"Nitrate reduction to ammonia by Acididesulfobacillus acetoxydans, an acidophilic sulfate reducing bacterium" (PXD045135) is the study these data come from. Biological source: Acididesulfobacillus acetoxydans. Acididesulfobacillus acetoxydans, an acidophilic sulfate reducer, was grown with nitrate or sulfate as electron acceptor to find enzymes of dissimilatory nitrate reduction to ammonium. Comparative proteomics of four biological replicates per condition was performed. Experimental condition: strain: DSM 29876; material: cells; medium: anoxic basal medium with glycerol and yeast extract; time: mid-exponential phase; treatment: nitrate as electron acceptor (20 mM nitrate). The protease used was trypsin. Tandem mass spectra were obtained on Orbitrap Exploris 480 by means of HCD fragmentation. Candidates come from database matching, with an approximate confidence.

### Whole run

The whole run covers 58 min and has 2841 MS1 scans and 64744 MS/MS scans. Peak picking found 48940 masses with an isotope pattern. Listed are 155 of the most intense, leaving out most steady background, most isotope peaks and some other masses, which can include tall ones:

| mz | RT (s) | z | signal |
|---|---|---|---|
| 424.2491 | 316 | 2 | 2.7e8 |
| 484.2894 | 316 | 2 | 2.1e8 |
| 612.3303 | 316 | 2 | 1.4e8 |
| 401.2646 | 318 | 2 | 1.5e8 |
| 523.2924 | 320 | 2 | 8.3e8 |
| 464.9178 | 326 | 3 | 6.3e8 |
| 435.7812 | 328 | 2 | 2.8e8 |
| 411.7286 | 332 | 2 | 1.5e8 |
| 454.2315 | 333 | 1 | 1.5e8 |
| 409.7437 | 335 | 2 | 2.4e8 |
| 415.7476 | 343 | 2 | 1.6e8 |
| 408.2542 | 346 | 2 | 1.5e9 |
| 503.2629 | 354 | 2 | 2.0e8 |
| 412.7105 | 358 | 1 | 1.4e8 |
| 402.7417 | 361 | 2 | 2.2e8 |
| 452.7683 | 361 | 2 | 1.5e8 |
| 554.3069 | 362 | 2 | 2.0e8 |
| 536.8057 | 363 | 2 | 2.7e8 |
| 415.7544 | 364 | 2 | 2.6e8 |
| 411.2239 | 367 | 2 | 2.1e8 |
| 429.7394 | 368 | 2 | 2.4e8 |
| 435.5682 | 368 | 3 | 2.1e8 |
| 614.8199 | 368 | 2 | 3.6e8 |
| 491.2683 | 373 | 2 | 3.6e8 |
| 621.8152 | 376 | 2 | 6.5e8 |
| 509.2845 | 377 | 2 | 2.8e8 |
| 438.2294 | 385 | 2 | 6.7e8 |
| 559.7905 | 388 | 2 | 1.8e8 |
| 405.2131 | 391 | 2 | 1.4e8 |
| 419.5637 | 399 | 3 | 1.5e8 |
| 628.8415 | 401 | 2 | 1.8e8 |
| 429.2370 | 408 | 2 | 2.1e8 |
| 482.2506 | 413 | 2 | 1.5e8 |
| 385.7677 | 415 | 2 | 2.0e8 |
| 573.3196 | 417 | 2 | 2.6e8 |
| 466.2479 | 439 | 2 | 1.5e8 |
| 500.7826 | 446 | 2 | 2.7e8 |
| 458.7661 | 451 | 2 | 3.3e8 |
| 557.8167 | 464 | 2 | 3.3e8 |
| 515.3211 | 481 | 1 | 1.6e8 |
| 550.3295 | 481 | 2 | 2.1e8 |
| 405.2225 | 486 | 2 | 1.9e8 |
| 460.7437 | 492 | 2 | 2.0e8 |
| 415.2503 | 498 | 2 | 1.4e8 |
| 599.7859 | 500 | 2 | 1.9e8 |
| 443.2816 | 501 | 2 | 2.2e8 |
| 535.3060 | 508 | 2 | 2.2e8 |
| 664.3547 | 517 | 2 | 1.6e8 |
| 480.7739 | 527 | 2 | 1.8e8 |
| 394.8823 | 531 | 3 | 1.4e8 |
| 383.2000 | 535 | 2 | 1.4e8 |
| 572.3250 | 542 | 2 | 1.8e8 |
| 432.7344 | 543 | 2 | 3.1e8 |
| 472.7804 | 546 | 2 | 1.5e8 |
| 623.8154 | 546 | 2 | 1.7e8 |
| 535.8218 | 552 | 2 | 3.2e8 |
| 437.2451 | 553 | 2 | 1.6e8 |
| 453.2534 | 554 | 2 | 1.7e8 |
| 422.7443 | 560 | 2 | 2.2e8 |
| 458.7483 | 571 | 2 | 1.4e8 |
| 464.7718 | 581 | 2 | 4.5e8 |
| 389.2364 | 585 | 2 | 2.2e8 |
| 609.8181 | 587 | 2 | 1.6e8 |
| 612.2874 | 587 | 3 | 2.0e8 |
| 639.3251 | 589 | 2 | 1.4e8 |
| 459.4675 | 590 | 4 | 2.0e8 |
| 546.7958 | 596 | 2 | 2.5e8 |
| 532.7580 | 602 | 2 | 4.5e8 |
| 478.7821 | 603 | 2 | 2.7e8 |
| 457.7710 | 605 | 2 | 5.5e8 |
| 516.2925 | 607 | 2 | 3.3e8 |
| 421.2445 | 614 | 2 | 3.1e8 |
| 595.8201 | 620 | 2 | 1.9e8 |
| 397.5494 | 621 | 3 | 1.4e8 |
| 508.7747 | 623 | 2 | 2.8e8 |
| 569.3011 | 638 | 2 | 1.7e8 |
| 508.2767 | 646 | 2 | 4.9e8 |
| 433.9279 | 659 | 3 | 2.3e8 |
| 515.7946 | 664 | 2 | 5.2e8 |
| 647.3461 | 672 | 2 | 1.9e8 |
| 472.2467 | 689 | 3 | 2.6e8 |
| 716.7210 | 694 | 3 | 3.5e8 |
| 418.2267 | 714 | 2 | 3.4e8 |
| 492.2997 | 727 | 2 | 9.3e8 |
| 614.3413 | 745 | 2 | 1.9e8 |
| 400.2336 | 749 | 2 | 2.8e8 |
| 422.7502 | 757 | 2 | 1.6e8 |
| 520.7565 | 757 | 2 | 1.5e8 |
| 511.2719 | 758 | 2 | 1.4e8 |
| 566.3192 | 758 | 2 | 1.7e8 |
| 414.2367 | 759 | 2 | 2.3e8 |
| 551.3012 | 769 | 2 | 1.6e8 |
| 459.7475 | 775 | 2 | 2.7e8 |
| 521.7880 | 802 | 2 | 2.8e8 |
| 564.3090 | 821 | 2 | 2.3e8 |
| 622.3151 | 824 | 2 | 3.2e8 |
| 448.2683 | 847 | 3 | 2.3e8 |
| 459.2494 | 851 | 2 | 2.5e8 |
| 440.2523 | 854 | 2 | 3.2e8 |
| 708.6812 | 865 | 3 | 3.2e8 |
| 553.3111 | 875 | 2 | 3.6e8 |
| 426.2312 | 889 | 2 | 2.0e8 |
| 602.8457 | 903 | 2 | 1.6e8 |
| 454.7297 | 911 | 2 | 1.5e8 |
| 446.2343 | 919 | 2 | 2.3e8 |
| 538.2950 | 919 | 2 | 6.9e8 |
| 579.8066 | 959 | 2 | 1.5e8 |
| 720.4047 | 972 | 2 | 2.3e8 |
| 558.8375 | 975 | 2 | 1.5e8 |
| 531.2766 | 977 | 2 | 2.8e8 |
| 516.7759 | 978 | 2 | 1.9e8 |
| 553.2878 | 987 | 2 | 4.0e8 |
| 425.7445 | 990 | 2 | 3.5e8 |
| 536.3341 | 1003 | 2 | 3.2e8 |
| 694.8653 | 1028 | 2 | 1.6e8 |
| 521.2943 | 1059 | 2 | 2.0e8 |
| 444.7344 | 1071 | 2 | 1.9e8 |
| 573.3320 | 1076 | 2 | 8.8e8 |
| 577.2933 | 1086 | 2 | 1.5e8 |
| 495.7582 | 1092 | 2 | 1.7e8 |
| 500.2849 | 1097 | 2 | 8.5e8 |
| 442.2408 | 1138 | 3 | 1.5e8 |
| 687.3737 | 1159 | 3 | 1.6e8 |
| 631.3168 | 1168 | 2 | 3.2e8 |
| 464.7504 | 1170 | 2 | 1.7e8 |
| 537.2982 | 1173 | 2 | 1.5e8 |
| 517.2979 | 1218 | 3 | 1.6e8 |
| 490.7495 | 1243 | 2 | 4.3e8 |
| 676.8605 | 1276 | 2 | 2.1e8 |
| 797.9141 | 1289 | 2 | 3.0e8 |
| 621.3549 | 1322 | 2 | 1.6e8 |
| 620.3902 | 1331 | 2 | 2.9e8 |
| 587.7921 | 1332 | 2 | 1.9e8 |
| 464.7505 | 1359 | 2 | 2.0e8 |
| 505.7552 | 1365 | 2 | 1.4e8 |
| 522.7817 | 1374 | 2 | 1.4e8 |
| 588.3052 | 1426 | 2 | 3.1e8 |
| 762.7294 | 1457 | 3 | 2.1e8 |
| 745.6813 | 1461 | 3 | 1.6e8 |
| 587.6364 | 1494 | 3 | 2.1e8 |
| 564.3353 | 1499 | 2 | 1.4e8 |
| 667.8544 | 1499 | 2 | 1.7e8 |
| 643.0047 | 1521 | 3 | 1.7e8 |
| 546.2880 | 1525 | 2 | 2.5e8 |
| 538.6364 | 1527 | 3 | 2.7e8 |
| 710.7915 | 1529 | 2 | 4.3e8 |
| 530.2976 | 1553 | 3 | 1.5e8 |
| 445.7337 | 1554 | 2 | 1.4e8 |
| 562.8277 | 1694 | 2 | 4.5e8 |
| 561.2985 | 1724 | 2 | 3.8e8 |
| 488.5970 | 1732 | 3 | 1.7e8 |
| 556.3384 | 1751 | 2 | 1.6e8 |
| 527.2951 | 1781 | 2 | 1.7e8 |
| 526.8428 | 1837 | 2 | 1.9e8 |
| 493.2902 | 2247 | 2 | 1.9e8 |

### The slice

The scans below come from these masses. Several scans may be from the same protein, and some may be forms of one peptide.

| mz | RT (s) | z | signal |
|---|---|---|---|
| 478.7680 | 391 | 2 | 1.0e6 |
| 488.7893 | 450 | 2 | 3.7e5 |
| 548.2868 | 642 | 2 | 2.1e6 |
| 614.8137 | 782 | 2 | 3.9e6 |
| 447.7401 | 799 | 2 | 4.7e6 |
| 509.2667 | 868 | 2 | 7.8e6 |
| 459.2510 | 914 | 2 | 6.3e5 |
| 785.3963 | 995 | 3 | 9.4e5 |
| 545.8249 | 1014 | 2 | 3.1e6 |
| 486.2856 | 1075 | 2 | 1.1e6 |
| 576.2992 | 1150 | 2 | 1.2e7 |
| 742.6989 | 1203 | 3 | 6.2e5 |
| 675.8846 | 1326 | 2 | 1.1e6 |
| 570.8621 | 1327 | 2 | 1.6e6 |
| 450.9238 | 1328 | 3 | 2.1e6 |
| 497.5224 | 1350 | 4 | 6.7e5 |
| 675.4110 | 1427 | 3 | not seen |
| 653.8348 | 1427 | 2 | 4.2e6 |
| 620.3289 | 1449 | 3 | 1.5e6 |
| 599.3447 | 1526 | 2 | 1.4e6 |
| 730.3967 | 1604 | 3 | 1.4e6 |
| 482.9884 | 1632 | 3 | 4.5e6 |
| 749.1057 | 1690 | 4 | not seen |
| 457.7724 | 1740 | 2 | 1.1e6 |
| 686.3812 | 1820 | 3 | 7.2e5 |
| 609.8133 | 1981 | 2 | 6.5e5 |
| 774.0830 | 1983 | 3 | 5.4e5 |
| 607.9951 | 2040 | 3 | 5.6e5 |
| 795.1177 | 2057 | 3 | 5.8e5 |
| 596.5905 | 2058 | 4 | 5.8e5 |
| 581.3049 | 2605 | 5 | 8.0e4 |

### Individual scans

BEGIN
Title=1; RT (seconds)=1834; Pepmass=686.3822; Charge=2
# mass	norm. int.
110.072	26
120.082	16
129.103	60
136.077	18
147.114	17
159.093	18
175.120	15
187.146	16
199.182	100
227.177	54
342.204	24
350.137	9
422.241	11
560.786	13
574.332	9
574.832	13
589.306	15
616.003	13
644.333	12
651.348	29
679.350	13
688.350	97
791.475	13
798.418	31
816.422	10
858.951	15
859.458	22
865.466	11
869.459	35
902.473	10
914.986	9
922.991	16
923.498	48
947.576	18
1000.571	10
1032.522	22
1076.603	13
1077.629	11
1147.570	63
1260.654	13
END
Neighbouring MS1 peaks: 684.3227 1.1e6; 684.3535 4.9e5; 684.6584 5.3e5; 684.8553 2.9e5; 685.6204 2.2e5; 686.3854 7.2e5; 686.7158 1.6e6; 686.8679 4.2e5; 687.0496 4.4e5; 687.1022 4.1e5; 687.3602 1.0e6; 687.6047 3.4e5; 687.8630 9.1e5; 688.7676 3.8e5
Sequence: unassigned

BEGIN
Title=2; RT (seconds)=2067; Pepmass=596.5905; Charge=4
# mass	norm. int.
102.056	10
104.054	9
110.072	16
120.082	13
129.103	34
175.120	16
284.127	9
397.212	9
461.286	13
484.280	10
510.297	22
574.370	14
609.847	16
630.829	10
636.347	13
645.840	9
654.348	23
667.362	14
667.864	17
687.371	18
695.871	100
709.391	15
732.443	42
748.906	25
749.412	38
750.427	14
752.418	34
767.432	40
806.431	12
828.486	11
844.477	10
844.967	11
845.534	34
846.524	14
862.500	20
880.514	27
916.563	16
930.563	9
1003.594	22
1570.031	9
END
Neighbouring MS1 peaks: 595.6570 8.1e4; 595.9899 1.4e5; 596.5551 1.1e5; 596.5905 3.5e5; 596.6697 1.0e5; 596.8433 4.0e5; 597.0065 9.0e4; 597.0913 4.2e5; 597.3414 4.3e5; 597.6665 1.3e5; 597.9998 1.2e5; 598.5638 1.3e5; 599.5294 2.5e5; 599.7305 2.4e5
Sequence: EKPDALLILGDTNSALSAISAKR, 99%
From: UDP-N-acetylglucosamine 2-epimerase (DEACI_2087, A0A8S0X1H9)
Fragment matches: 695.871 -> y14++; 732.443 -> y7; 767.432 -> b7; 749.412 -> b7-H2O; 752.418 -> y15++; 845.534 -> y8; 880.514 -> b8; 654.348 -> b6; 510.297 -> int PDALL; 1003.594 -> y10; 862.500 -> b8-H2O; 667.864 -> y13++ 13C; 916.563 -> y9; 609.847 -> y12++; 175.120 -> y1; 709.391 -> y21+++; 667.362 -> y13++; 574.370 -> y5; 461.286 -> y4; 636.347 -> b6-H2O; 828.486 -> y8-NH3; 102.056 -> a1; 284.127 -> int PDA; 397.212 -> int PDAL

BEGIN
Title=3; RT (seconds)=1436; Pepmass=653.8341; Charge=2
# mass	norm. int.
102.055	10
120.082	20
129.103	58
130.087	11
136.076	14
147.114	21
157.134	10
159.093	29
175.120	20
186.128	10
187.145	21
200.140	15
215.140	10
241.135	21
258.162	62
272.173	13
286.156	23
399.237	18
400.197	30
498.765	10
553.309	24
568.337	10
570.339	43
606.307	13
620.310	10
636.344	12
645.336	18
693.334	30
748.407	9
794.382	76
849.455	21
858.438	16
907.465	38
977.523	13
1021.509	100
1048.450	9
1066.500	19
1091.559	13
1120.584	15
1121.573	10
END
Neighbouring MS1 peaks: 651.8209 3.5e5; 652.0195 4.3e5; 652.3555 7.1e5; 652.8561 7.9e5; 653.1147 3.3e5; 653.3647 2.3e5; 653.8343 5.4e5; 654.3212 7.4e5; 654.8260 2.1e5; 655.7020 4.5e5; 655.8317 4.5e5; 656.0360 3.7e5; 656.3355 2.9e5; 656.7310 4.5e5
Sequence: WVNITSGYNPR, 99%
From: 6-hydroxymethylpterin diphosphokinase MptE-like (DEACI_2056, A0A8S0WI92)
Fragment matches: 1021.509 -> y9; 794.382 -> y7; 258.162 -> a2; 907.465 -> y8; 693.334 -> y6; 400.197 -> b3; 159.093 -> immonium W; 286.156 -> b2; 187.145 -> int IT-CO; 175.120 -> y1; 1120.584 -> y10; 136.076 -> immonium Y; 606.307 -> y5; 272.173 -> y2; 215.140 -> int IT

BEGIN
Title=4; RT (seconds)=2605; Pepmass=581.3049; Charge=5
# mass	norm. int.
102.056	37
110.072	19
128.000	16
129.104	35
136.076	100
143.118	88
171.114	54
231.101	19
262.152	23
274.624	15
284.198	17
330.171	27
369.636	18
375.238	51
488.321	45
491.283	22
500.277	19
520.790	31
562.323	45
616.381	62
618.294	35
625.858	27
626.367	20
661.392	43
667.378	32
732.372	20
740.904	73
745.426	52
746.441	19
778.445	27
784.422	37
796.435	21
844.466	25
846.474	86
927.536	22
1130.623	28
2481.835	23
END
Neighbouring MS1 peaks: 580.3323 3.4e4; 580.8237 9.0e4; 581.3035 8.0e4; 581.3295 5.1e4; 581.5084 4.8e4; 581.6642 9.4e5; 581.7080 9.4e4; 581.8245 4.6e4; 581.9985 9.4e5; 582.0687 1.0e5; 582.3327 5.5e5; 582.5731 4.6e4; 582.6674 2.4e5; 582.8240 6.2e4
Sequence: not identified
Seems to contain ions of: AVIDTINGLTEQILSR/3 at m/z 581.66, with 171.114 -> b2; 262.152 -> y2; 284.198 -> b3; 375.238 -> y3; 488.321 -> y4; 616.381 -> y5; 784.422 -> b8; 1130.623 -> y10

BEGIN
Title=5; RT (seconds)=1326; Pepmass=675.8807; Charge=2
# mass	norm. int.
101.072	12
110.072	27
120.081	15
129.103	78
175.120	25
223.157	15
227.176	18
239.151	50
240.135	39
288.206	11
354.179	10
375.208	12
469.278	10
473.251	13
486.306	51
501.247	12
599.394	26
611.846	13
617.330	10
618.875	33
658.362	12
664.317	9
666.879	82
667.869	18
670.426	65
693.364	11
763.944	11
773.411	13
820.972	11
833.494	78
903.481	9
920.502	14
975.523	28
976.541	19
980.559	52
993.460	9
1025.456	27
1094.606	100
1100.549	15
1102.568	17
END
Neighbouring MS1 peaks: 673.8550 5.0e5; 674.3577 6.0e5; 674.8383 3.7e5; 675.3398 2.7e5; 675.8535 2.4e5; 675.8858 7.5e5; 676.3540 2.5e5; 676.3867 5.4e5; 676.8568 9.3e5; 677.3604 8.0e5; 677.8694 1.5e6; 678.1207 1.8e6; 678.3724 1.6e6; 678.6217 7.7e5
Sequence: QKNFYALPITR, 99%
From: 2-oxoacid:ferredoxin oxidoreductase, gamma subunit (DEACI_2107, A0A8S0X589)
Fragment matches: 1094.606 -> y9; 666.879 -> prec-H2O++; 833.494 -> y7; 670.426 -> y6; 980.559 -> y8; 486.306 -> y4; 239.151 -> b2-H2O; 240.135 -> b2-NH3; 599.394 -> y5; 175.120 -> y1; 120.081 -> immonium F; 473.251 -> b8-NH3++; 611.846 -> y10++; 101.072 -> a1; 501.247 -> b4-NH3; 354.179 -> b3-NH3; 469.278 -> y4-NH3; 664.317 -> b5-NH3

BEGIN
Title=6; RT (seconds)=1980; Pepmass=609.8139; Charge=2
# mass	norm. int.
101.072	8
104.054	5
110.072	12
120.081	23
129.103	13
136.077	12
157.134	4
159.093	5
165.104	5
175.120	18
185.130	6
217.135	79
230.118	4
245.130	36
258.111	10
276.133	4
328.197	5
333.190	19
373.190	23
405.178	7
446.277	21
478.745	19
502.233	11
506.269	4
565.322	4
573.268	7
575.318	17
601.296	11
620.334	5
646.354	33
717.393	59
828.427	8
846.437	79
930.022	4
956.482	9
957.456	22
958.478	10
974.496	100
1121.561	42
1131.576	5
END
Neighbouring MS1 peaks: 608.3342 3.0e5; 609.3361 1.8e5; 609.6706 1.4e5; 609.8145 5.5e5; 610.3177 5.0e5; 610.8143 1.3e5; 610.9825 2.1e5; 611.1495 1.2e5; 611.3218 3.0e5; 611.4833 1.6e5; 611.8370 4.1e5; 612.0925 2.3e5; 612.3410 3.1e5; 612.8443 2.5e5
Sequence: not identified

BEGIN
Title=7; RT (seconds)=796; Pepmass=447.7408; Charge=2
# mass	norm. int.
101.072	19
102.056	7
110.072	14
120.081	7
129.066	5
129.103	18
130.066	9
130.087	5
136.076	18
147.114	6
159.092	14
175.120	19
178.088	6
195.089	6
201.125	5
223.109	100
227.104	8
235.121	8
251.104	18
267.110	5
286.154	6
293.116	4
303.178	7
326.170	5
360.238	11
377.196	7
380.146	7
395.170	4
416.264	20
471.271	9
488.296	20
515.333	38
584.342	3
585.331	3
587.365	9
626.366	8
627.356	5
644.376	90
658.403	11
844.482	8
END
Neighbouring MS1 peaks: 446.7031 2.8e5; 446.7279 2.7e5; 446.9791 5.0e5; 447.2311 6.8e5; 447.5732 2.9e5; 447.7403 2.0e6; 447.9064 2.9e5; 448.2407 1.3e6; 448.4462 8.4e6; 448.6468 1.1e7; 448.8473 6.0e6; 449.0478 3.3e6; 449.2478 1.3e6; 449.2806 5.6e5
Sequence: SYEVLQR, 99%
From: UDP-N-acetylglucosamine 2-epimerase (DEACI_2087, A0A8S0X1H9)
Fragment matches: 223.109 -> a2; 644.376 -> y5; 515.333 -> y4; 416.264 -> y3; 175.120 -> y1; 101.072 -> immonium Q; 251.104 -> b2; 136.076 -> immonium Y; 626.366 -> y5-H2O; 303.178 -> y2; 380.146 -> b3; 102.056 -> immonium E; 286.154 -> y2-NH3; 293.116 -> int YE
Probably mixed in: GAEHPHLAQKPEVWAVQGKR/5 at m/z 448.45, with 129.066 -> b2; 360.238 -> y3; 395.170 -> b4; 488.296 -> y4; 587.365 -> y5; 658.403 -> y6; 844.482 -> y7

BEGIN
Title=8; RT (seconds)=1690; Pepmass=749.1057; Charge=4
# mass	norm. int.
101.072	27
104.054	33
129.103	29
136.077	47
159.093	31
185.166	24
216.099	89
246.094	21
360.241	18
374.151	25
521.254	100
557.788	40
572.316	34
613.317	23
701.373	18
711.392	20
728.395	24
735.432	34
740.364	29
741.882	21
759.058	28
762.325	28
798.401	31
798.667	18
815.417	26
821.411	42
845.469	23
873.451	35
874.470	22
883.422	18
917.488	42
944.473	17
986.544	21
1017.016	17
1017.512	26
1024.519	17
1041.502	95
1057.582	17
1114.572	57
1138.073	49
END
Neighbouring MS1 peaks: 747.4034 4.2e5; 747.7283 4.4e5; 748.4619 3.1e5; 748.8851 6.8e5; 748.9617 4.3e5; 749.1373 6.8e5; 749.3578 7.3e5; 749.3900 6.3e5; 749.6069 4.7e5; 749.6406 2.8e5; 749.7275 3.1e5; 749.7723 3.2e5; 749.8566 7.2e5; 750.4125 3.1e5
Sequence: TNMDAWGGSALTDKYLEVPENEPDKGR, 60%
From: 7-cyano-7-deazaguanine synthase (queC, A0A8S0XY03), if the peptide is right
Fragment matches: 521.254 -> y9++; 1041.502 -> y9; 216.099 -> b2; 1138.073 -> y21++; 136.077 -> immonium Y; 572.316 -> y5; 104.054 -> immonium M; 159.093 -> y4+++; 759.058 -> y21+++; 815.417 -> y7; 701.373 -> y6; 360.241 -> y3

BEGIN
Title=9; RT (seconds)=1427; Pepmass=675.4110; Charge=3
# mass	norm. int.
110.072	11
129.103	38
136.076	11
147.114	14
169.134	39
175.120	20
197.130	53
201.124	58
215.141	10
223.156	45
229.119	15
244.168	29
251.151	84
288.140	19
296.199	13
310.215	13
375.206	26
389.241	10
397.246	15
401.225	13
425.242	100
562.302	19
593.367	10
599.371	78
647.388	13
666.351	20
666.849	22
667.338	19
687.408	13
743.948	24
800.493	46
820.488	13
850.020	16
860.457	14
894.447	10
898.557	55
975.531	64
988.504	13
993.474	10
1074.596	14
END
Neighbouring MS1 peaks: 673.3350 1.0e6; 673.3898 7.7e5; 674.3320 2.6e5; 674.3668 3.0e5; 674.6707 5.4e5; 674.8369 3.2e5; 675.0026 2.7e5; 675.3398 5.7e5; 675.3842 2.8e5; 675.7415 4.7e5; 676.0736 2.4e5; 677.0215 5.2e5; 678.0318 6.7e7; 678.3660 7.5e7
Sequence: DIPVLLVSAKKEEVDKIK, 90%
From: Stage 0 sporulation protein A homolog (DEACI_0904, A0A8S0WEL8)
Fragment matches: 425.242 -> b4; 599.371 -> y16+++; 201.124 -> a2; 898.557 -> y16++; 800.493 -> y14++; 129.103 -> y1-H2O; 743.948 -> y13++; 850.020 -> y15++; 229.119 -> b2; 397.246 -> a4; 147.114 -> y1; 687.408 -> y12++; 310.215 -> int IPV; 647.388 -> b12++

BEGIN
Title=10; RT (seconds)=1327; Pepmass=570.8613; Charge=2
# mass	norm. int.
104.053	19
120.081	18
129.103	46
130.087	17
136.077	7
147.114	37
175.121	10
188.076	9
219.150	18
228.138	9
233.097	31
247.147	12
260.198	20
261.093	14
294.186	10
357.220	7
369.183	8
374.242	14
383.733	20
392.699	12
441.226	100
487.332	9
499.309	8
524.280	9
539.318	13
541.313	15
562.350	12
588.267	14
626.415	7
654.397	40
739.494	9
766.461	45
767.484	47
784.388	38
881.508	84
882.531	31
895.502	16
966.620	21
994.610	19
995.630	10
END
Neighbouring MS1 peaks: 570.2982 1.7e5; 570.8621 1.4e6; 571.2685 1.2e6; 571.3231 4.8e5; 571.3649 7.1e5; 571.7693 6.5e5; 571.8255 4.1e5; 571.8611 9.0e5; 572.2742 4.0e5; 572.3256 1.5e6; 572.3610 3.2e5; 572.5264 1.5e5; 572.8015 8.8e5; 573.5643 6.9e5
Sequence: GREVVLLNLK, 99%
From: Ribosomal silencing factor RsfS (rsfS, A0A8S0WKI3)
Fragment matches: 767.484 -> b7; 129.103 -> y1-H2O; 654.397 -> b6; 147.114 -> y1; 966.620 -> a9; 260.198 -> y2; 994.610 -> b9; 130.087 -> y1-NH3; 541.313 -> b5; 374.242 -> y3; 562.350 -> prec-NH3++; 524.280 -> b5-NH3

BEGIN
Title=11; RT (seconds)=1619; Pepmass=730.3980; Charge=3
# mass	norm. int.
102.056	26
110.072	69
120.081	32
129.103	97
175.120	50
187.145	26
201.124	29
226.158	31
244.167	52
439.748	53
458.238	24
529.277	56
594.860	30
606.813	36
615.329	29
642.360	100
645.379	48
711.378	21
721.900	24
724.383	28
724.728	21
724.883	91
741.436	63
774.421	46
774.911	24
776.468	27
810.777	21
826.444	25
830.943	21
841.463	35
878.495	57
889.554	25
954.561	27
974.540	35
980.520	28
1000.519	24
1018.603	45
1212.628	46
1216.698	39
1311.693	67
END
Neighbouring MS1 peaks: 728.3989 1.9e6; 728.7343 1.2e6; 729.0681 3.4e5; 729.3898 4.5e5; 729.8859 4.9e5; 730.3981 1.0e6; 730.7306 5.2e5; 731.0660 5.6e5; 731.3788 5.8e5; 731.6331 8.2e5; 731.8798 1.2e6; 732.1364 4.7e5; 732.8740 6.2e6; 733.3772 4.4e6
Sequence: IRLNESGAIEEVHVLAGPER, 90%
From: Uncharacterized protein (DEACI_0150, A0A8S0WKQ0)
Fragment matches: 642.360 -> y6; 724.883 -> b13++; 110.072 -> immonium H; 1311.693 -> b12; 741.436 -> y7; 878.495 -> y8; 529.277 -> y5; 439.748 -> y8++; 175.120 -> y1; 1212.628 -> b11; 774.421 -> b14++; 606.813 -> b11++; 841.463 -> b8; 724.383 -> prec-H2O+++; 102.056 -> immonium E; 458.238 -> y4; 724.728 -> prec-NH3+++

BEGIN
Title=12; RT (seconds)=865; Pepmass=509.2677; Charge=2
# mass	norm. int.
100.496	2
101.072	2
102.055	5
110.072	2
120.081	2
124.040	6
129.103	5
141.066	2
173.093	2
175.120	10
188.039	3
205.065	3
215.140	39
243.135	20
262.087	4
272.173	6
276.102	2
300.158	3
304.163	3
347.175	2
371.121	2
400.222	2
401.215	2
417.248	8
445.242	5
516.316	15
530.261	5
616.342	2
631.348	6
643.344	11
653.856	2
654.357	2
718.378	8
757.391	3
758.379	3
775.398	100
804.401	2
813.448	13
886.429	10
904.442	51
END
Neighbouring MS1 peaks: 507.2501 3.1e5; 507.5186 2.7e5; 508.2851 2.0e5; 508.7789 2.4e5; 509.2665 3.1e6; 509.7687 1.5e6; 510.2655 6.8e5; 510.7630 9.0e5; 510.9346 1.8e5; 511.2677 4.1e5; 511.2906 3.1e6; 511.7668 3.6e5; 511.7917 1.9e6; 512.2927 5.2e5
Sequence: IEGSDVLER, 99%
From: UDP-N-acetylglucosamine 2-epimerase (DEACI_2087, A0A8S0X1H9)
Fragment matches: 775.398 -> y7; 904.442 -> y8; 215.140 -> a2; 243.135 -> b2; 516.316 -> y4; 175.120 -> y1; 886.429 -> y8-H2O; 718.378 -> y6; 417.248 -> y3; 631.348 -> y5; 102.055 -> immonium E; 757.391 -> y7-H2O; 300.158 -> b3; 758.379 -> y7-NH3; 304.163 -> y2; 400.222 -> y3-NH3
Probably mixed in: GM(ox)GILEEPR/2 at m/z 509.26, with 205.065 -> b2; 262.087 -> b3; 272.173 -> y2; 401.215 -> y3; 530.261 -> y4; 643.344 -> y5; 813.448 -> y7

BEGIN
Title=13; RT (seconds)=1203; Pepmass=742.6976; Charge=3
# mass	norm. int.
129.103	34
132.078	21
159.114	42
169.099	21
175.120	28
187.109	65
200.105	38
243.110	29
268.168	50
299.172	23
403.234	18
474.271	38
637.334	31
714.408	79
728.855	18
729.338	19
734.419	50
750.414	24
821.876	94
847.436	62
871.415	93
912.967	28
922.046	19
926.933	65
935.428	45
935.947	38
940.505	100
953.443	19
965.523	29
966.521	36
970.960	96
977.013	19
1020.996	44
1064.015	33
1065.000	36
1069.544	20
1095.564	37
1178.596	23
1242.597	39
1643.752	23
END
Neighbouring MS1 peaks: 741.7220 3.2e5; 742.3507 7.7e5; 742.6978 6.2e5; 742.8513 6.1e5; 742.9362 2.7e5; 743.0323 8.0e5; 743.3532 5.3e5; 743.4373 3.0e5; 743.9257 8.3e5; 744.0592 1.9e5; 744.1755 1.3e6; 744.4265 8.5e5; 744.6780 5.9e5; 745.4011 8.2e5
Sequence: VSVAQVGEEEEEPEPQRWK, 99%
From: Uncharacterized protein (DEACI_0150, A0A8S0WKQ0)
Fragment matches: 940.505 -> y7; 970.960 -> y16++; 821.876 -> y13++; 871.415 -> y14++; 714.408 -> y5; 926.933 -> y15-NH3++; 187.109 -> b2; 268.168 -> b3-H2O; 935.428 -> y15++; 159.114 -> a2; 200.105 -> int AQ; 129.103 -> y1-H2O; 1064.015 -> y18++; 299.172 -> int VAQ; 169.099 -> b2-H2O; 1069.544 -> y8
Probably mixed in: NQM(ox)ESQLYALDR/2 at m/z 742.35, with 175.120 -> y1; 243.110 -> b2; 403.234 -> y3; 474.271 -> y4; 637.334 -> y5; 750.414 -> y6

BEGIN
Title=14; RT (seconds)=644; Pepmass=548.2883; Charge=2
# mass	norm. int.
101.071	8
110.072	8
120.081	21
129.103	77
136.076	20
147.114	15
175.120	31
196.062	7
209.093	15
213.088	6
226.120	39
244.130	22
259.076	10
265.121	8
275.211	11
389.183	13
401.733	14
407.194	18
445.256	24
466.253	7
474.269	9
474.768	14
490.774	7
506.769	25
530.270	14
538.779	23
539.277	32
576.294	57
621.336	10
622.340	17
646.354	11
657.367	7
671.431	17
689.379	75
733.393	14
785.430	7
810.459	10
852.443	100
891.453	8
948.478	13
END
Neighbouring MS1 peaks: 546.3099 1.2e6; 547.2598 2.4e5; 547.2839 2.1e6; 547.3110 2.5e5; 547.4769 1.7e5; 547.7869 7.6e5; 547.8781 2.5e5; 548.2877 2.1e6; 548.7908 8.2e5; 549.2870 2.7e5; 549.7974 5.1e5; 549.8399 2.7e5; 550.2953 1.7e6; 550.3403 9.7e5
Sequence: DKYLMAQAR, 99%
From: alanine--glyoxylate transaminase (DEACI_1374, A0A8S0XBC2)
Fragment matches: 852.443 -> y7; 689.379 -> y6; 576.294 -> y5; 226.120 -> b2-H2O; 539.277 -> prec-H2O++; 175.120 -> y1; 445.256 -> y4; 244.130 -> b2; 136.076 -> immonium Y; 407.194 -> b3; 389.183 -> b3-H2O; 101.071 -> immonium Q; 490.774 -> y8++

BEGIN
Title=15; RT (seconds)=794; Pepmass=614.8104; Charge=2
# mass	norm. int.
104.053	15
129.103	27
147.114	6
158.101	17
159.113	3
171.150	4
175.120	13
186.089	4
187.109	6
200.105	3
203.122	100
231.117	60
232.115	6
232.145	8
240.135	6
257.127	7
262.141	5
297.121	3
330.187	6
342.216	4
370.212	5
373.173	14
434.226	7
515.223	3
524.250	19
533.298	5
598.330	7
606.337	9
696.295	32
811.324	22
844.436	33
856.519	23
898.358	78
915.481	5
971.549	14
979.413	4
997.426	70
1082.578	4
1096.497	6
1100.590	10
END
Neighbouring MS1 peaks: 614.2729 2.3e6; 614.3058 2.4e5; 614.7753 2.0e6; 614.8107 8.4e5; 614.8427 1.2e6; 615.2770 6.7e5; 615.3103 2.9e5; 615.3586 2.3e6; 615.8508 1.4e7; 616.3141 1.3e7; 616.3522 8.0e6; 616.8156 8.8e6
Sequence: GGAQAPGEAPAFR, 90%
From: Cell envelope-related function transcriptional attenuator common domain protein (DEACI_2563, A0A8S0W8T5)
Fragment matches: 844.436 -> y8; 175.120 -> y1; 915.481 -> y9; 186.089 -> b3; 297.121 -> b4-NH3
Probably mixed in: MVVSDGDYEGR/2 at m/z 614.27, with 231.117 -> b2; 330.187 -> b3; 524.250 -> y4; 696.295 -> y6; 811.324 -> y7; 898.358 -> y8; 997.426 -> y9; 1096.497 -> y10

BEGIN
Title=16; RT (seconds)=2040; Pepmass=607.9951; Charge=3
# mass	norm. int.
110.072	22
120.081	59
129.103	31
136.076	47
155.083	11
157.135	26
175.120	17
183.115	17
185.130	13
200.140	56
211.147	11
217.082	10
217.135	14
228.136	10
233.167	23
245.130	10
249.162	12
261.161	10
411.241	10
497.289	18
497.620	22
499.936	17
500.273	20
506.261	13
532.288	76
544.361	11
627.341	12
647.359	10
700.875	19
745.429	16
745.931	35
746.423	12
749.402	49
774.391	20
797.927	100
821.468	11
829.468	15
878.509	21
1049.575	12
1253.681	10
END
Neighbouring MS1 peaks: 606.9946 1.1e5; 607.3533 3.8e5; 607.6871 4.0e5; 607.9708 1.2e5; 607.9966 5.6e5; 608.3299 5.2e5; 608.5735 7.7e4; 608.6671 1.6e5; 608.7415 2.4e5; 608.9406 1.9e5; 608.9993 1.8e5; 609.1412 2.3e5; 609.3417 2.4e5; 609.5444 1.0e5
Sequence: NLPPFGFLDYNKLQR, 99%
From: UDP-N-acetylglucosamine 2-epimerase (DEACI_2087, A0A8S0X1H9)
Fragment matches: 797.927 -> y13++; 532.288 -> y13+++; 120.081 -> immonium F; 200.140 -> a2; 749.402 -> y12++; 136.076 -> immonium Y; 233.167 -> int FL-CO; 500.273 -> y12+++ 13C; 700.875 -> y11++; 499.936 -> y12+++; 175.120 -> y1; 217.135 -> int PF-CO; 627.341 -> y10++; 1049.575 -> y8; 544.361 -> y4; 211.147 -> int LP; 821.468 -> y6; 1253.681 -> y10; 228.136 -> b2; 411.241 -> y6++; 245.130 -> int PF; 261.161 -> int FL

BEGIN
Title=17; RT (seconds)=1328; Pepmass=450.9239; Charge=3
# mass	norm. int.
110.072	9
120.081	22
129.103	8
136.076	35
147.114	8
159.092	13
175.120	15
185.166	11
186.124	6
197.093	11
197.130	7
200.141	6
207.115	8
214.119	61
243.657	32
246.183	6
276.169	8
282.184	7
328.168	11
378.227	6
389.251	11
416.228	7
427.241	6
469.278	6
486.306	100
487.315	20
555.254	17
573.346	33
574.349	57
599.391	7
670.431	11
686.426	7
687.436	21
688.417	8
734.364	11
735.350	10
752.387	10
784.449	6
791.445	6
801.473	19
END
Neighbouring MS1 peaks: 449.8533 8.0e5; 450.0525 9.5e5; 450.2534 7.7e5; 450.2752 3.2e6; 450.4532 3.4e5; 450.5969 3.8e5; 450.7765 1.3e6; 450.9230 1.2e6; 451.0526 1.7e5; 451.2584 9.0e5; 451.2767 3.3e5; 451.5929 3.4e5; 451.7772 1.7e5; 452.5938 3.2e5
The same neutral mass as scan 5, at another charge and at about the same time. Shared peaks include that scan's y1, y4, y5 and y6.
Sequence: QKNFYALPITR, 99%
From: 2-oxoacid:ferredoxin oxidoreductase, gamma subunit (DEACI_2107, A0A8S0X589)
Fragment matches: 486.306 -> y4; 136.076 -> immonium Y; 243.657 -> y4++; 120.081 -> immonium F; 175.120 -> y1; 670.431 -> y6; 389.251 -> y3; 734.364 -> b6-H2O; 735.350 -> b6-NH3; 276.169 -> y2; 599.391 -> y5; 282.184 -> int ALP; 186.124 -> y3-H2O++; 469.278 -> y4-NH3

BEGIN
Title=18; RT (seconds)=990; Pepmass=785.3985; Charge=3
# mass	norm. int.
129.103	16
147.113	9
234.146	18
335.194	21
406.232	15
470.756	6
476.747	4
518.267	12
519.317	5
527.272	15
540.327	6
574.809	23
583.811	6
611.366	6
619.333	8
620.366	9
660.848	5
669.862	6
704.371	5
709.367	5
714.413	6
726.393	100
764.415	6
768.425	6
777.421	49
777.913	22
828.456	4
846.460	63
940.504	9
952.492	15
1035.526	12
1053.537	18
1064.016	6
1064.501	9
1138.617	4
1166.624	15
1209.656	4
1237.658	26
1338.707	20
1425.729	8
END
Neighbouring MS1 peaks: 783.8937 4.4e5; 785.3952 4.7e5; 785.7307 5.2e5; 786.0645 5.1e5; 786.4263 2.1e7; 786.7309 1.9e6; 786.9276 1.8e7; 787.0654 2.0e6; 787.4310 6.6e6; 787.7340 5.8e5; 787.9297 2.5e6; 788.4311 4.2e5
Against scan 13, this peptide measures about 128.10 Da heavier. Recurring here: scan 13's y5, y7 and y18++.
Sequence: KVSVAQVGEEEEEPEPQRWK, 60%
From: Uncharacterized protein (DEACI_0150, A0A8S0WKQ0), if the peptide is right
Fragment matches: 129.103 -> y1-H2O; 147.113 -> y1; 940.504 -> y7; 1064.016 -> y18++; 714.413 -> y5; 470.756 -> y7++

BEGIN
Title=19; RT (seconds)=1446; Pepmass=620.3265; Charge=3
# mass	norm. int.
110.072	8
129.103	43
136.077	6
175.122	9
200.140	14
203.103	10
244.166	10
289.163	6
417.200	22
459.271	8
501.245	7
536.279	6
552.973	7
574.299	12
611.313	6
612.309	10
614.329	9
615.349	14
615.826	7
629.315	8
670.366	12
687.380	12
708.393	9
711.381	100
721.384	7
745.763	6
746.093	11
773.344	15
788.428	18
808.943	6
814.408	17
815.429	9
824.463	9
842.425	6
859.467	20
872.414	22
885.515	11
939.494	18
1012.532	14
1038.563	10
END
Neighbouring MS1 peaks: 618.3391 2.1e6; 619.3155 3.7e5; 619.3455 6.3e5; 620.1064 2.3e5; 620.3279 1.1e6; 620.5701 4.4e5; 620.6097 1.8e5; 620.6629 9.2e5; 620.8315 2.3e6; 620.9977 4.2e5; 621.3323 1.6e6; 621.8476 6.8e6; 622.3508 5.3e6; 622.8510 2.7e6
Sequence: SDDREAVVKATLDAVNR, 99%
From: Uncharacterized protein (DEACI_0150, A0A8S0WKQ0)
Fragment matches: 872.414 -> b8; 859.467 -> y8; 788.428 -> y7; 773.344 -> b7; 574.299 -> y5; 687.380 -> y6; 175.122 -> y1; 614.329 -> prec-H2O+++; 459.271 -> y4; 552.973 -> y15+++; 289.163 -> y2; 536.279 -> b10++
Probably mixed in: TTVDIPLPDGGR/2 at m/z 620.83, with 203.103 -> b2; 417.200 -> b4; 501.245 -> y5; 711.381 -> y7; 824.463 -> y8; 939.494 -> y9; 1038.563 -> y10

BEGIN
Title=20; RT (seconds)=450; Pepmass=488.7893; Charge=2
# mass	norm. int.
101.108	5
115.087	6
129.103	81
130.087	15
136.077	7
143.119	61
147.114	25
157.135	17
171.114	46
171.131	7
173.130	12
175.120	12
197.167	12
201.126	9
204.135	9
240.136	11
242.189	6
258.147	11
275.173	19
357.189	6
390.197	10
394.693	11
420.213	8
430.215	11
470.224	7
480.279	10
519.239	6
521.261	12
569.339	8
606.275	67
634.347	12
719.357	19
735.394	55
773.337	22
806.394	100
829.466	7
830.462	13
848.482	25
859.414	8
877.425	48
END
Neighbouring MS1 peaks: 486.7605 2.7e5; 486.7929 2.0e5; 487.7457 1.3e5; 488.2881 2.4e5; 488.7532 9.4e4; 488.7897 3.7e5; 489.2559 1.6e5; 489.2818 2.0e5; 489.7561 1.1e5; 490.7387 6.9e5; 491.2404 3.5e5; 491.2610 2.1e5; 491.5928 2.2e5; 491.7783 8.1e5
Sequence: KITLTSEGK, 99%
From: LysR substrate binding domain protein (DEACI_3326, A0A8S0XZX9)
Fragment matches: 129.103 -> y1-H2O; 735.394 -> y7; 848.482 -> y8; 147.114 -> y1; 130.087 -> y1-NH3; 830.462 -> b8; 521.261 -> y5; 634.347 -> y6; 480.279 -> prec-NH3++; 204.135 -> y2; 420.213 -> y4; 242.189 -> b2; 101.108 -> a1
Probably mixed in: VASLSEDGAK/2 at m/z 488.75, with 171.114 -> b2; 258.147 -> b3; 275.173 -> y3; 606.275 -> y6; 806.394 -> y8

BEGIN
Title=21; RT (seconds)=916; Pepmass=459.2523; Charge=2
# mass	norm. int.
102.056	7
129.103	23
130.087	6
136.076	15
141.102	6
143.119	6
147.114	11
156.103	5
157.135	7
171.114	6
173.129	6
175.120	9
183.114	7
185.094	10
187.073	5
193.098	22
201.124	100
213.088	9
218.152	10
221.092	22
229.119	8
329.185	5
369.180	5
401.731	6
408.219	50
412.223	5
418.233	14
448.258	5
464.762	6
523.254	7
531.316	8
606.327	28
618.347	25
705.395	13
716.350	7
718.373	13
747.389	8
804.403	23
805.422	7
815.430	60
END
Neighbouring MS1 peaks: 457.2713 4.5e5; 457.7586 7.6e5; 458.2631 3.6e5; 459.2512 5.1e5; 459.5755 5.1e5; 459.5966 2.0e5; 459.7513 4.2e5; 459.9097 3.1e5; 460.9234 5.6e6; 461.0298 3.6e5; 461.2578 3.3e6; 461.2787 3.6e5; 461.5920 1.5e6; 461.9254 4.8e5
Sequence: EGLSLAEAK, 99%
From: 6-hydroxymethylpterin diphosphokinase MptE-like (DEACI_2056, A0A8S0WI92)
Fragment matches: 201.124 -> y2-NH3; 618.347 -> y6; 129.103 -> y1-H2O; 418.233 -> y4; 147.114 -> y1; 218.152 -> y2; 531.316 -> y5; 102.056 -> a1; 130.087 -> y1-NH3; 369.180 -> b4-H2O; 187.073 -> b2; 329.185 -> y3-H2O

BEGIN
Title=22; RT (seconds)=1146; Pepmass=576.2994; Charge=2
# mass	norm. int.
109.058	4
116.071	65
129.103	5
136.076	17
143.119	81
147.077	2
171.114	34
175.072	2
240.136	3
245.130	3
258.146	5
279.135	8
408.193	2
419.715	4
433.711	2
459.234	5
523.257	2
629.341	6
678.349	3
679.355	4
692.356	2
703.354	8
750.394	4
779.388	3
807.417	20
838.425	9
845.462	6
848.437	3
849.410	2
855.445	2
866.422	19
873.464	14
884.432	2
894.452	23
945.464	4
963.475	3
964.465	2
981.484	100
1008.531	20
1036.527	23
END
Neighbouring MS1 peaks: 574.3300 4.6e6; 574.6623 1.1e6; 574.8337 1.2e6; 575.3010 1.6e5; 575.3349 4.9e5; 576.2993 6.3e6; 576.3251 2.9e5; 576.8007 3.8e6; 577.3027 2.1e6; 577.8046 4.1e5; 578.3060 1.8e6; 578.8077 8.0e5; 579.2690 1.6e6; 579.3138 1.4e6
Sequence: AVSSGARPFYP, 99%
From: 7-cyano-7-deazaguanine synthase (queC, A0A8S0XY03)
Fragment matches: 981.484 -> y9; 143.119 -> a2; 116.071 -> y1; 171.114 -> b2; 1036.527 -> b10; 894.452 -> y8; 1008.531 -> a10; 807.417 -> y7; 136.076 -> immonium Y; 873.464 -> b9; 279.135 -> y2; 845.462 -> a9; 629.341 -> b7; 258.146 -> b3; 750.394 -> y6; 679.355 -> y5; 963.475 -> y9-H2O; 245.130 -> int PF; 240.136 -> b3-H2O; 964.465 -> y9-NH3; 523.257 -> y4; 175.072 -> int SS; 408.193 -> y3-H2O; 855.445 -> b9-H2O; 147.077 -> int SS-CO

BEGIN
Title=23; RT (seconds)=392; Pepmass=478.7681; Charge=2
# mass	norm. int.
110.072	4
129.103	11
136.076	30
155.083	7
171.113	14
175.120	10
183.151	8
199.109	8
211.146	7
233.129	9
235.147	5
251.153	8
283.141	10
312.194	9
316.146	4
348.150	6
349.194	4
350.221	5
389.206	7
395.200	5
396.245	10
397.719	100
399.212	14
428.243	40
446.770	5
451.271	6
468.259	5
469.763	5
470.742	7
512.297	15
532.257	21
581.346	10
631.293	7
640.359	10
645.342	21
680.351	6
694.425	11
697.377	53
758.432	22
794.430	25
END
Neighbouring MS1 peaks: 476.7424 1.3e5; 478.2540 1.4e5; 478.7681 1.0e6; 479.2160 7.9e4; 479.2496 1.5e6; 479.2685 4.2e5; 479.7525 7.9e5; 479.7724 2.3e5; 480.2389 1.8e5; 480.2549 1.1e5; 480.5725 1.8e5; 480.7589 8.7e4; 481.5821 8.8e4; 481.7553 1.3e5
Sequence: TPLIHM(ox)TK, 99%
From: 7-cyano-7-deazaguanine synthase (queC, A0A8S0XY03)
Fragment matches: 428.243 -> y7++; 758.432 -> y6; 532.257 -> y4; 645.342 -> y5; 171.113 -> a2; 129.103 -> y1-H2O; 694.425 -> y6-CH4SO; 396.245 -> y7-CH4SO++; 581.346 -> y5-CH4SO; 312.194 -> b3; 199.109 -> b2; 446.770 -> prec-CH4SO++; 469.763 -> prec-H2O++; 468.259 -> y4-CH4SO; 395.200 -> y3; 110.072 -> immonium H

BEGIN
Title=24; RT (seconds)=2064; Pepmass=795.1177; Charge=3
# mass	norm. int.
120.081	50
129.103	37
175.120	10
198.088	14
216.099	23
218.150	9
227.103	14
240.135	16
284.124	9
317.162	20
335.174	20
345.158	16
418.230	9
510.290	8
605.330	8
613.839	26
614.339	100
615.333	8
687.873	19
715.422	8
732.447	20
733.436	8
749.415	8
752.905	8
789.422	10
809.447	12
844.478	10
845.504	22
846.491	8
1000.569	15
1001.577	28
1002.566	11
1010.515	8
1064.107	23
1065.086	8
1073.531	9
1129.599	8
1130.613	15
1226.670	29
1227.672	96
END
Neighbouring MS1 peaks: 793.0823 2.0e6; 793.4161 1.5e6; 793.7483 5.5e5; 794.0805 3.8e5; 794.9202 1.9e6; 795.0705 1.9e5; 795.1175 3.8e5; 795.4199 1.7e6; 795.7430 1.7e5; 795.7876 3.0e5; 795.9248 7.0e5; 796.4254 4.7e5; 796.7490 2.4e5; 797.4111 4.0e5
Sequence: EKPDALLILGDTNSALSAISAKR, 60%
From: UDP-N-acetylglucosamine 2-epimerase (DEACI_2087, A0A8S0X1H9), if the peptide is right
Fragment matches: 845.504 -> y8; 732.447 -> y7; 240.135 -> b2-H2O; 227.103 -> b4-NH3++; 789.422 -> prec-NH3+++; 175.120 -> y1; 715.422 -> y7-NH3; 749.415 -> b7-H2O
Probably mixed in: AGSFPEGVELAIAEAK/2 at m/z 794.92, with 216.099 -> b3; 218.150 -> y2; 418.230 -> y4; 844.478 -> y8; 1000.569 -> y10; 1226.670 -> y12

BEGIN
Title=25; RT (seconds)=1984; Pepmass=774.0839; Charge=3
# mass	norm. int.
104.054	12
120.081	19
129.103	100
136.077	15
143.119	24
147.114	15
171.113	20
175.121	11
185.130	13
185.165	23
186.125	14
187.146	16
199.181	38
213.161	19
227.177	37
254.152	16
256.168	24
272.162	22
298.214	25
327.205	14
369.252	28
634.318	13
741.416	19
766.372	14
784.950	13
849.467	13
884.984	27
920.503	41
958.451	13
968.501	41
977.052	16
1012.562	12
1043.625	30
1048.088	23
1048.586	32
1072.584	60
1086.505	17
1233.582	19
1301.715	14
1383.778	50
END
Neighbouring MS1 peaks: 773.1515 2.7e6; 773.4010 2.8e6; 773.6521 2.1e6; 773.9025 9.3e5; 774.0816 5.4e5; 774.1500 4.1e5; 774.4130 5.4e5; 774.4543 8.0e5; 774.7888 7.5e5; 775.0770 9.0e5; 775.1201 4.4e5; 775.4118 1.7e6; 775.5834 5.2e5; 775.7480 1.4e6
Sequence: GLTLGADDYITKPFSPGELVAR, 90%
From: Stage 0 sporulation protein A homolog (DEACI_0904, A0A8S0WEL8)
Fragment matches: 1072.584 -> y10; 968.501 -> y18++; 143.119 -> a2; 272.162 -> b3; 171.113 -> b2; 120.081 -> immonium F; 741.416 -> y7; 254.152 -> b3-H2O; 136.077 -> immonium Y; 327.205 -> int TKP; 1301.715 -> y12; 175.121 -> y1
Probably mixed in: LLAALAAEGKPQDPLFQQIVAK/3 at m/z 774.45, with 147.114 -> y1; 227.177 -> b2; 298.214 -> b3; 369.252 -> b4; 1043.625 -> y9; 1383.778 -> y12

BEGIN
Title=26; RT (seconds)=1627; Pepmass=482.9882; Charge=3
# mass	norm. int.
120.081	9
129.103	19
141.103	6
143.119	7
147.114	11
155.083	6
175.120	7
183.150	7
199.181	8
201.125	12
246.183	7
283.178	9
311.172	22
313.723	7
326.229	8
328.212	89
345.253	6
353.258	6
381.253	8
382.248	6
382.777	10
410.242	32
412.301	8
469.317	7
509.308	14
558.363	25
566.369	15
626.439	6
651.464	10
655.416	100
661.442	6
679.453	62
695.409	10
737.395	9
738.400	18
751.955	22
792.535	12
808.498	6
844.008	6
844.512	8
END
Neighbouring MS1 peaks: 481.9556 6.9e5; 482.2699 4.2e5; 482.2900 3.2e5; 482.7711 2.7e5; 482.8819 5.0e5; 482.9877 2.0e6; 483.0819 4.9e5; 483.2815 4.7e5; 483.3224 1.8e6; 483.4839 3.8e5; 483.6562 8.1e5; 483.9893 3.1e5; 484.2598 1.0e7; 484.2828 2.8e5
Sequence: IGKLPIGIPGGVVVK, 90%
From: Large ribosomal subunit protein uL6 (rplF, A0A8S0XAN4)
Fragment matches: 655.416 -> y7; 328.212 -> y7++; 679.453 -> b7; 410.242 -> int PGGVV; 558.363 -> y6; 311.172 -> int PGGV; 129.103 -> y1-H2O; 566.369 -> y12-NH3++; 509.308 -> int PGGVVV; 792.535 -> b8; 147.114 -> y1; 381.253 -> int LPIG; 246.183 -> y2; 143.119 -> a2; 345.253 -> y3; 661.442 -> b7-H2O; 155.083 -> int PG; 808.498 -> y9-NH3; 141.103 -> b3-H2O++

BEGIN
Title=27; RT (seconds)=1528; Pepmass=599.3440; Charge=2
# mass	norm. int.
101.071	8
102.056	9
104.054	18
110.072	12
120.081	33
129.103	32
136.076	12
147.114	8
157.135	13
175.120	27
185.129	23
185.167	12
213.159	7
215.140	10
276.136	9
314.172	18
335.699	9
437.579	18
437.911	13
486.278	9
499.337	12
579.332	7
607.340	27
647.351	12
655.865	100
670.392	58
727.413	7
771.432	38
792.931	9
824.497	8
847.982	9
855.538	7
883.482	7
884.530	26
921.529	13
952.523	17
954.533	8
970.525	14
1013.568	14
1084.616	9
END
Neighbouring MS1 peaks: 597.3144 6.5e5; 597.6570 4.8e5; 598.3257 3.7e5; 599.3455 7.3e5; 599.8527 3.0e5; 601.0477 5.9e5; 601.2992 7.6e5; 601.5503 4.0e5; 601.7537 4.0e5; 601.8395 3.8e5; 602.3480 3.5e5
Sequence: LAEITPEGLVR, 90%
From: alanine--glyoxylate transaminase (DEACI_1374, A0A8S0XBC2)
Fragment matches: 670.392 -> y6; 771.432 -> y7; 175.120 -> y1; 884.530 -> y8; 185.129 -> b2; 314.172 -> b3; 1013.568 -> y9; 157.135 -> a2; 335.699 -> y6++; 102.056 -> immonium E

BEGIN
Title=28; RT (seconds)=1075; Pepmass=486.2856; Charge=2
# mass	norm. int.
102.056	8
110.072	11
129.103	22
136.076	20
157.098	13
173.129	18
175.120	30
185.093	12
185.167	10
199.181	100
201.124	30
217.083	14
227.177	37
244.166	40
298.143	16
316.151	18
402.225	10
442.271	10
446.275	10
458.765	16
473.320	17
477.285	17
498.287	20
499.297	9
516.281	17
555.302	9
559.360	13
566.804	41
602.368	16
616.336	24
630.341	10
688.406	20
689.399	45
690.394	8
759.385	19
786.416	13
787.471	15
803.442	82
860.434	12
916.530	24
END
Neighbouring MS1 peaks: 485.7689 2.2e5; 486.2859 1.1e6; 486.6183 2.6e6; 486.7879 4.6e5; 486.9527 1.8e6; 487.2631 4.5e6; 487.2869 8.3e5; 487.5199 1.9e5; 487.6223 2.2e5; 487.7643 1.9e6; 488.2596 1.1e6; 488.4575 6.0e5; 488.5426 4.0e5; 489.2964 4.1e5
Sequence: SPVFVPTPK, 90%
From: Cell envelope-related function transcriptional attenuator common domain protein (DEACI_2563, A0A8S0W8T5)
Fragment matches: 244.166 -> y2; 129.103 -> y1-H2O; 688.406 -> y6; 787.471 -> y7; 157.098 -> a2; 185.093 -> b2; 442.271 -> y4
Probably mixed in: LIVTDINSEAVKR/3 at m/z 486.62, with 175.120 -> y1; 227.177 -> b2; 473.320 -> y4; 602.368 -> y5; 689.399 -> y6; 803.442 -> y7; 916.530 -> y8

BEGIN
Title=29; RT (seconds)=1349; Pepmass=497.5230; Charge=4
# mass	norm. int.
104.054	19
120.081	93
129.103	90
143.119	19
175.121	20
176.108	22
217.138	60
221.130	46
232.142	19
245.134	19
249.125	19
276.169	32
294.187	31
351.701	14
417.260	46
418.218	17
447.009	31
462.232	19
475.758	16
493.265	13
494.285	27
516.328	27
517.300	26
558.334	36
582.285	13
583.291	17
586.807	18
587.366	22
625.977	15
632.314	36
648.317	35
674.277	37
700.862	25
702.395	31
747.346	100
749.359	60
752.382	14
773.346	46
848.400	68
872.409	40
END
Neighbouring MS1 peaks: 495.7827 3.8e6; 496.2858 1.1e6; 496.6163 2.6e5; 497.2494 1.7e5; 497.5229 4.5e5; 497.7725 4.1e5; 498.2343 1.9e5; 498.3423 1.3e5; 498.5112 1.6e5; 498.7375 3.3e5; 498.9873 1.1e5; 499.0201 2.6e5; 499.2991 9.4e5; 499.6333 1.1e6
Against scan 19, the neutral mass is about 128.11 Da heavier. Shared peaks include that scan's b7 and b8. Shifted by that mass: scan 19's y2 to 417.260 (y3 here), y4 to 587.366 (y5 here), y5 to 702.395 (y6 here).
Sequence: SDDREAVVKATLDAVNRK, 99%
From: Uncharacterized protein (DEACI_0150, A0A8S0WKQ0)
Fragment matches: 129.103 -> y1-H2O; 773.346 -> b7; 417.260 -> y3; 872.409 -> b8; 674.277 -> b6; 558.334 -> y10++; 294.187 -> y5++; 447.009 -> y16++++; 702.395 -> y6; 494.285 -> y9++; 516.328 -> y4; 700.862 -> b13++; 587.366 -> y5; 586.807 -> b11++; 351.701 -> y6++; 493.265 -> prec-NH3++++

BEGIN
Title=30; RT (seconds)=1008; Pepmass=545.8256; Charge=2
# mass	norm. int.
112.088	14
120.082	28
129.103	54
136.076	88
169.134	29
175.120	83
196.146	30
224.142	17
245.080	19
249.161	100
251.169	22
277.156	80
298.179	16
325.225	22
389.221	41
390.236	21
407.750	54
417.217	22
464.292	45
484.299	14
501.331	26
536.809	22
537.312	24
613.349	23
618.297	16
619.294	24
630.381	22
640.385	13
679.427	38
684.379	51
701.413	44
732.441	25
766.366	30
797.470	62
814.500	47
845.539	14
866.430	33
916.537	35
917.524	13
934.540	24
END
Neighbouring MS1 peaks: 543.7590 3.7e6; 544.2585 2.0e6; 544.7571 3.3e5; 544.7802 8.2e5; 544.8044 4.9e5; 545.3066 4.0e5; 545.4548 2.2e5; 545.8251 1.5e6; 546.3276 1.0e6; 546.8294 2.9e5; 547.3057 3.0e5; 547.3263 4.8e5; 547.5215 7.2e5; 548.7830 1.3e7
Sequence: YLLAEGIRR, 99%
From: UDP-N-acetylglucosamine 2-epimerase (DEACI_2087, A0A8S0X1H9)
Fragment matches: 249.161 -> a2; 136.076 -> immonium Y; 175.120 -> y1; 277.156 -> b2; 797.470 -> y7-NH3; 407.750 -> y7++; 684.379 -> y6-NH3; 814.500 -> y7; 464.292 -> y8++; 701.413 -> y6; 916.537 -> b8; 501.331 -> y4; 537.312 -> prec-NH3++; 613.349 -> y5-NH3; 536.809 -> prec-H2O++; 251.169 -> y4++; 630.381 -> y5; 390.236 -> b3; 484.299 -> y4-NH3; 112.088 -> immonium R-NH3

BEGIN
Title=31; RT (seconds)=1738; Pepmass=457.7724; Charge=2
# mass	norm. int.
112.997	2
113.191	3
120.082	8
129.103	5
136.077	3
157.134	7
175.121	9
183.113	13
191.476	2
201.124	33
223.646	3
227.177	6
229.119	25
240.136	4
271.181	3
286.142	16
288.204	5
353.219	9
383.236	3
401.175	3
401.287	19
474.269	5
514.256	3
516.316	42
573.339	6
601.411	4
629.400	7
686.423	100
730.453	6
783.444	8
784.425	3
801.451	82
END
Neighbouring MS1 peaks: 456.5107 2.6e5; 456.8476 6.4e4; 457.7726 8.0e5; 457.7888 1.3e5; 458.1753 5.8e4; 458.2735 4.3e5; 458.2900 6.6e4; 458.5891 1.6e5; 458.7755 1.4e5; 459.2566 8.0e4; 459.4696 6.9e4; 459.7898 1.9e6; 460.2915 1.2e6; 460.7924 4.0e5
Sequence: LDGLDILR, 99%
From: Stage 0 sporulation protein A homolog (DEACI_0904, A0A8S0WEL8)
Fragment matches: 686.423 -> y6; 801.451 -> y7; 516.316 -> y4; 201.124 -> a2; 229.119 -> b2; 401.287 -> y3; 286.142 -> b3; 175.121 -> y1; 783.444 -> y7-H2O; 629.400 -> y5; 227.177 -> int IL; 288.204 -> y2; 514.256 -> b5; 271.181 -> y2-NH3; 784.425 -> y7-NH3

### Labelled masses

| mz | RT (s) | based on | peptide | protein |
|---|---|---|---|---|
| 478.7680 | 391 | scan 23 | TPLIHM(ox)TK | queC |
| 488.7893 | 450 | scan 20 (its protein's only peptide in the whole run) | KITLTSEGK | LysR substrate binding domain protein (A0A8S0XZX9) (rests on one peptide) |
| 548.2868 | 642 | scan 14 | DKYLMAQAR | alanine--glyoxylate transaminase (A0A8S0XBC2) |
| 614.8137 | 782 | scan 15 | GGAQAPGEAPAFR | Cell envelope-related function transcriptional attenuator common domain protein (A0A8S0W8T5) |
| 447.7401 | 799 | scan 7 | SYEVLQR | UDP-N-acetylglucosamine 2-epimerase (A0A8S0X1H9) |
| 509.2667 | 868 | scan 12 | IEGSDVLER | UDP-N-acetylglucosamine 2-epimerase (A0A8S0X1H9) |
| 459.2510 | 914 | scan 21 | EGLSLAEAK | 6-hydroxymethylpterin diphosphokinase MptE-like (A0A8S0WI92) |
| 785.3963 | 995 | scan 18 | KVSVAQVGEEEEEPEPQRWK (uncertain) | Uncharacterized protein (A0A8S0WKQ0), if the peptide is right |
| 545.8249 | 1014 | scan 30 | YLLAEGIRR | UDP-N-acetylglucosamine 2-epimerase (A0A8S0X1H9) |
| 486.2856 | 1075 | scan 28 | SPVFVPTPK | Cell envelope-related function transcriptional attenuator common domain protein (A0A8S0W8T5) |
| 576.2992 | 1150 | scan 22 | AVSSGARPFYP | queC |
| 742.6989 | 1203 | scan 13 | VSVAQVGEEEEEPEPQRWK | Uncharacterized protein (A0A8S0WKQ0) |
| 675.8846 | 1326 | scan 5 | QKNFYALPITR | 2-oxoacid:ferredoxin oxidoreductase, gamma subunit (A0A8S0X589) |
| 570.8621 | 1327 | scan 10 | GREVVLLNLK | rsfS |
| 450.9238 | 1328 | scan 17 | QKNFYALPITR | 2-oxoacid:ferredoxin oxidoreductase, gamma subunit (A0A8S0X589) |
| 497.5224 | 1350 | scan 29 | SDDREAVVKATLDAVNRK | Uncharacterized protein (A0A8S0WKQ0) |
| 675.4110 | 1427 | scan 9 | DIPVLLVSAKKEEVDKIK | Stage 0 sporulation protein A homolog (A0A8S0WEL8) |
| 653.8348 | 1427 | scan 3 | WVNITSGYNPR | 6-hydroxymethylpterin diphosphokinase MptE-like (A0A8S0WI92) |
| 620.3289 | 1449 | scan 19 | SDDREAVVKATLDAVNR | Uncharacterized protein (A0A8S0WKQ0) |
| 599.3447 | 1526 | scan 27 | LAEITPEGLVR | alanine--glyoxylate transaminase (A0A8S0XBC2) |
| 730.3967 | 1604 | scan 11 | IRLNESGAIEEVHVLAGPER | Uncharacterized protein (A0A8S0WKQ0) |
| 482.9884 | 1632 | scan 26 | IGKLPIGIPGGVVVK | rplF |
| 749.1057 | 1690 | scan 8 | TNMDAWGGSALTDKYLEVPENEPDKGR (uncertain) | queC, if the peptide is right |
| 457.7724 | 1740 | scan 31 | LDGLDILR | Stage 0 sporulation protein A homolog (A0A8S0WEL8) |
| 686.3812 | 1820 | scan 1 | no label | - |
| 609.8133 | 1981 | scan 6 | no label | - |
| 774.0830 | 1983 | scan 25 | GLTLGADDYITKPFSPGELVAR | Stage 0 sporulation protein A homolog (A0A8S0WEL8) |
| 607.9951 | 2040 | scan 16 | NLPPFGFLDYNKLQR | UDP-N-acetylglucosamine 2-epimerase (A0A8S0X1H9) |
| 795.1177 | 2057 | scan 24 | EKPDALLILGDTNSALSAISAKR (uncertain) | UDP-N-acetylglucosamine 2-epimerase (A0A8S0X1H9), if the peptide is right |
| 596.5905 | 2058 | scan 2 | EKPDALLILGDTNSALSAISAKR | UDP-N-acetylglucosamine 2-epimerase (A0A8S0X1H9) |
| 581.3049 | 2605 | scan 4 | no label | - |

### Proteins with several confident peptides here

- Scans 2, 7, 12, 16 and 30: 5 peptides of UDP-N-acetylglucosamine 2-epimerase (DEACI_2087, A0A8S0X1H9). These scans cover residues 80-109, 154-162, 183-191 and 259-273 of its 375 residues. Scan 24 may belong here too.
- Scans 3 and 21: 2 peptides of 6-hydroxymethylpterin diphosphokinase MptE-like (DEACI_2056, A0A8S0WI92). These scans cover residues 51-61 and 69-77 of its 656 residues.
- Scans 9, 25 and 31: 3 peptides of Stage 0 sporulation protein A homolog (DEACI_0904, A0A8S0WEL8). These scans cover residues 58-65 and 72-111 of its 232 residues.
- Scans 11, 13, 19 and 29: 4 peptides of Uncharacterized protein (DEACI_0150, A0A8S0WKQ0). These scans cover residues 24-43, 69-87 and 190-207 of its 214 residues. Scan 18 may belong here too.
- Scans 14 and 27: 2 peptides of alanine--glyoxylate transaminase (DEACI_1374, A0A8S0XBC2). These scans cover residues 12-20 and 95-105 of its 437 residues.
- Scans 15 and 28: 2 peptides of Cell envelope-related function transcriptional attenuator common domain protein (DEACI_2563, A0A8S0W8T5). These scans cover residues 115-127 and 392-400 of its 440 residues.
- Scans 22 and 23: 2 peptides of 7-cyano-7-deazaguanine synthase (queC, A0A8S0XY03). These scans cover residues 166-173 and 227-237 of its 237 residues. Scan 8 may belong here too.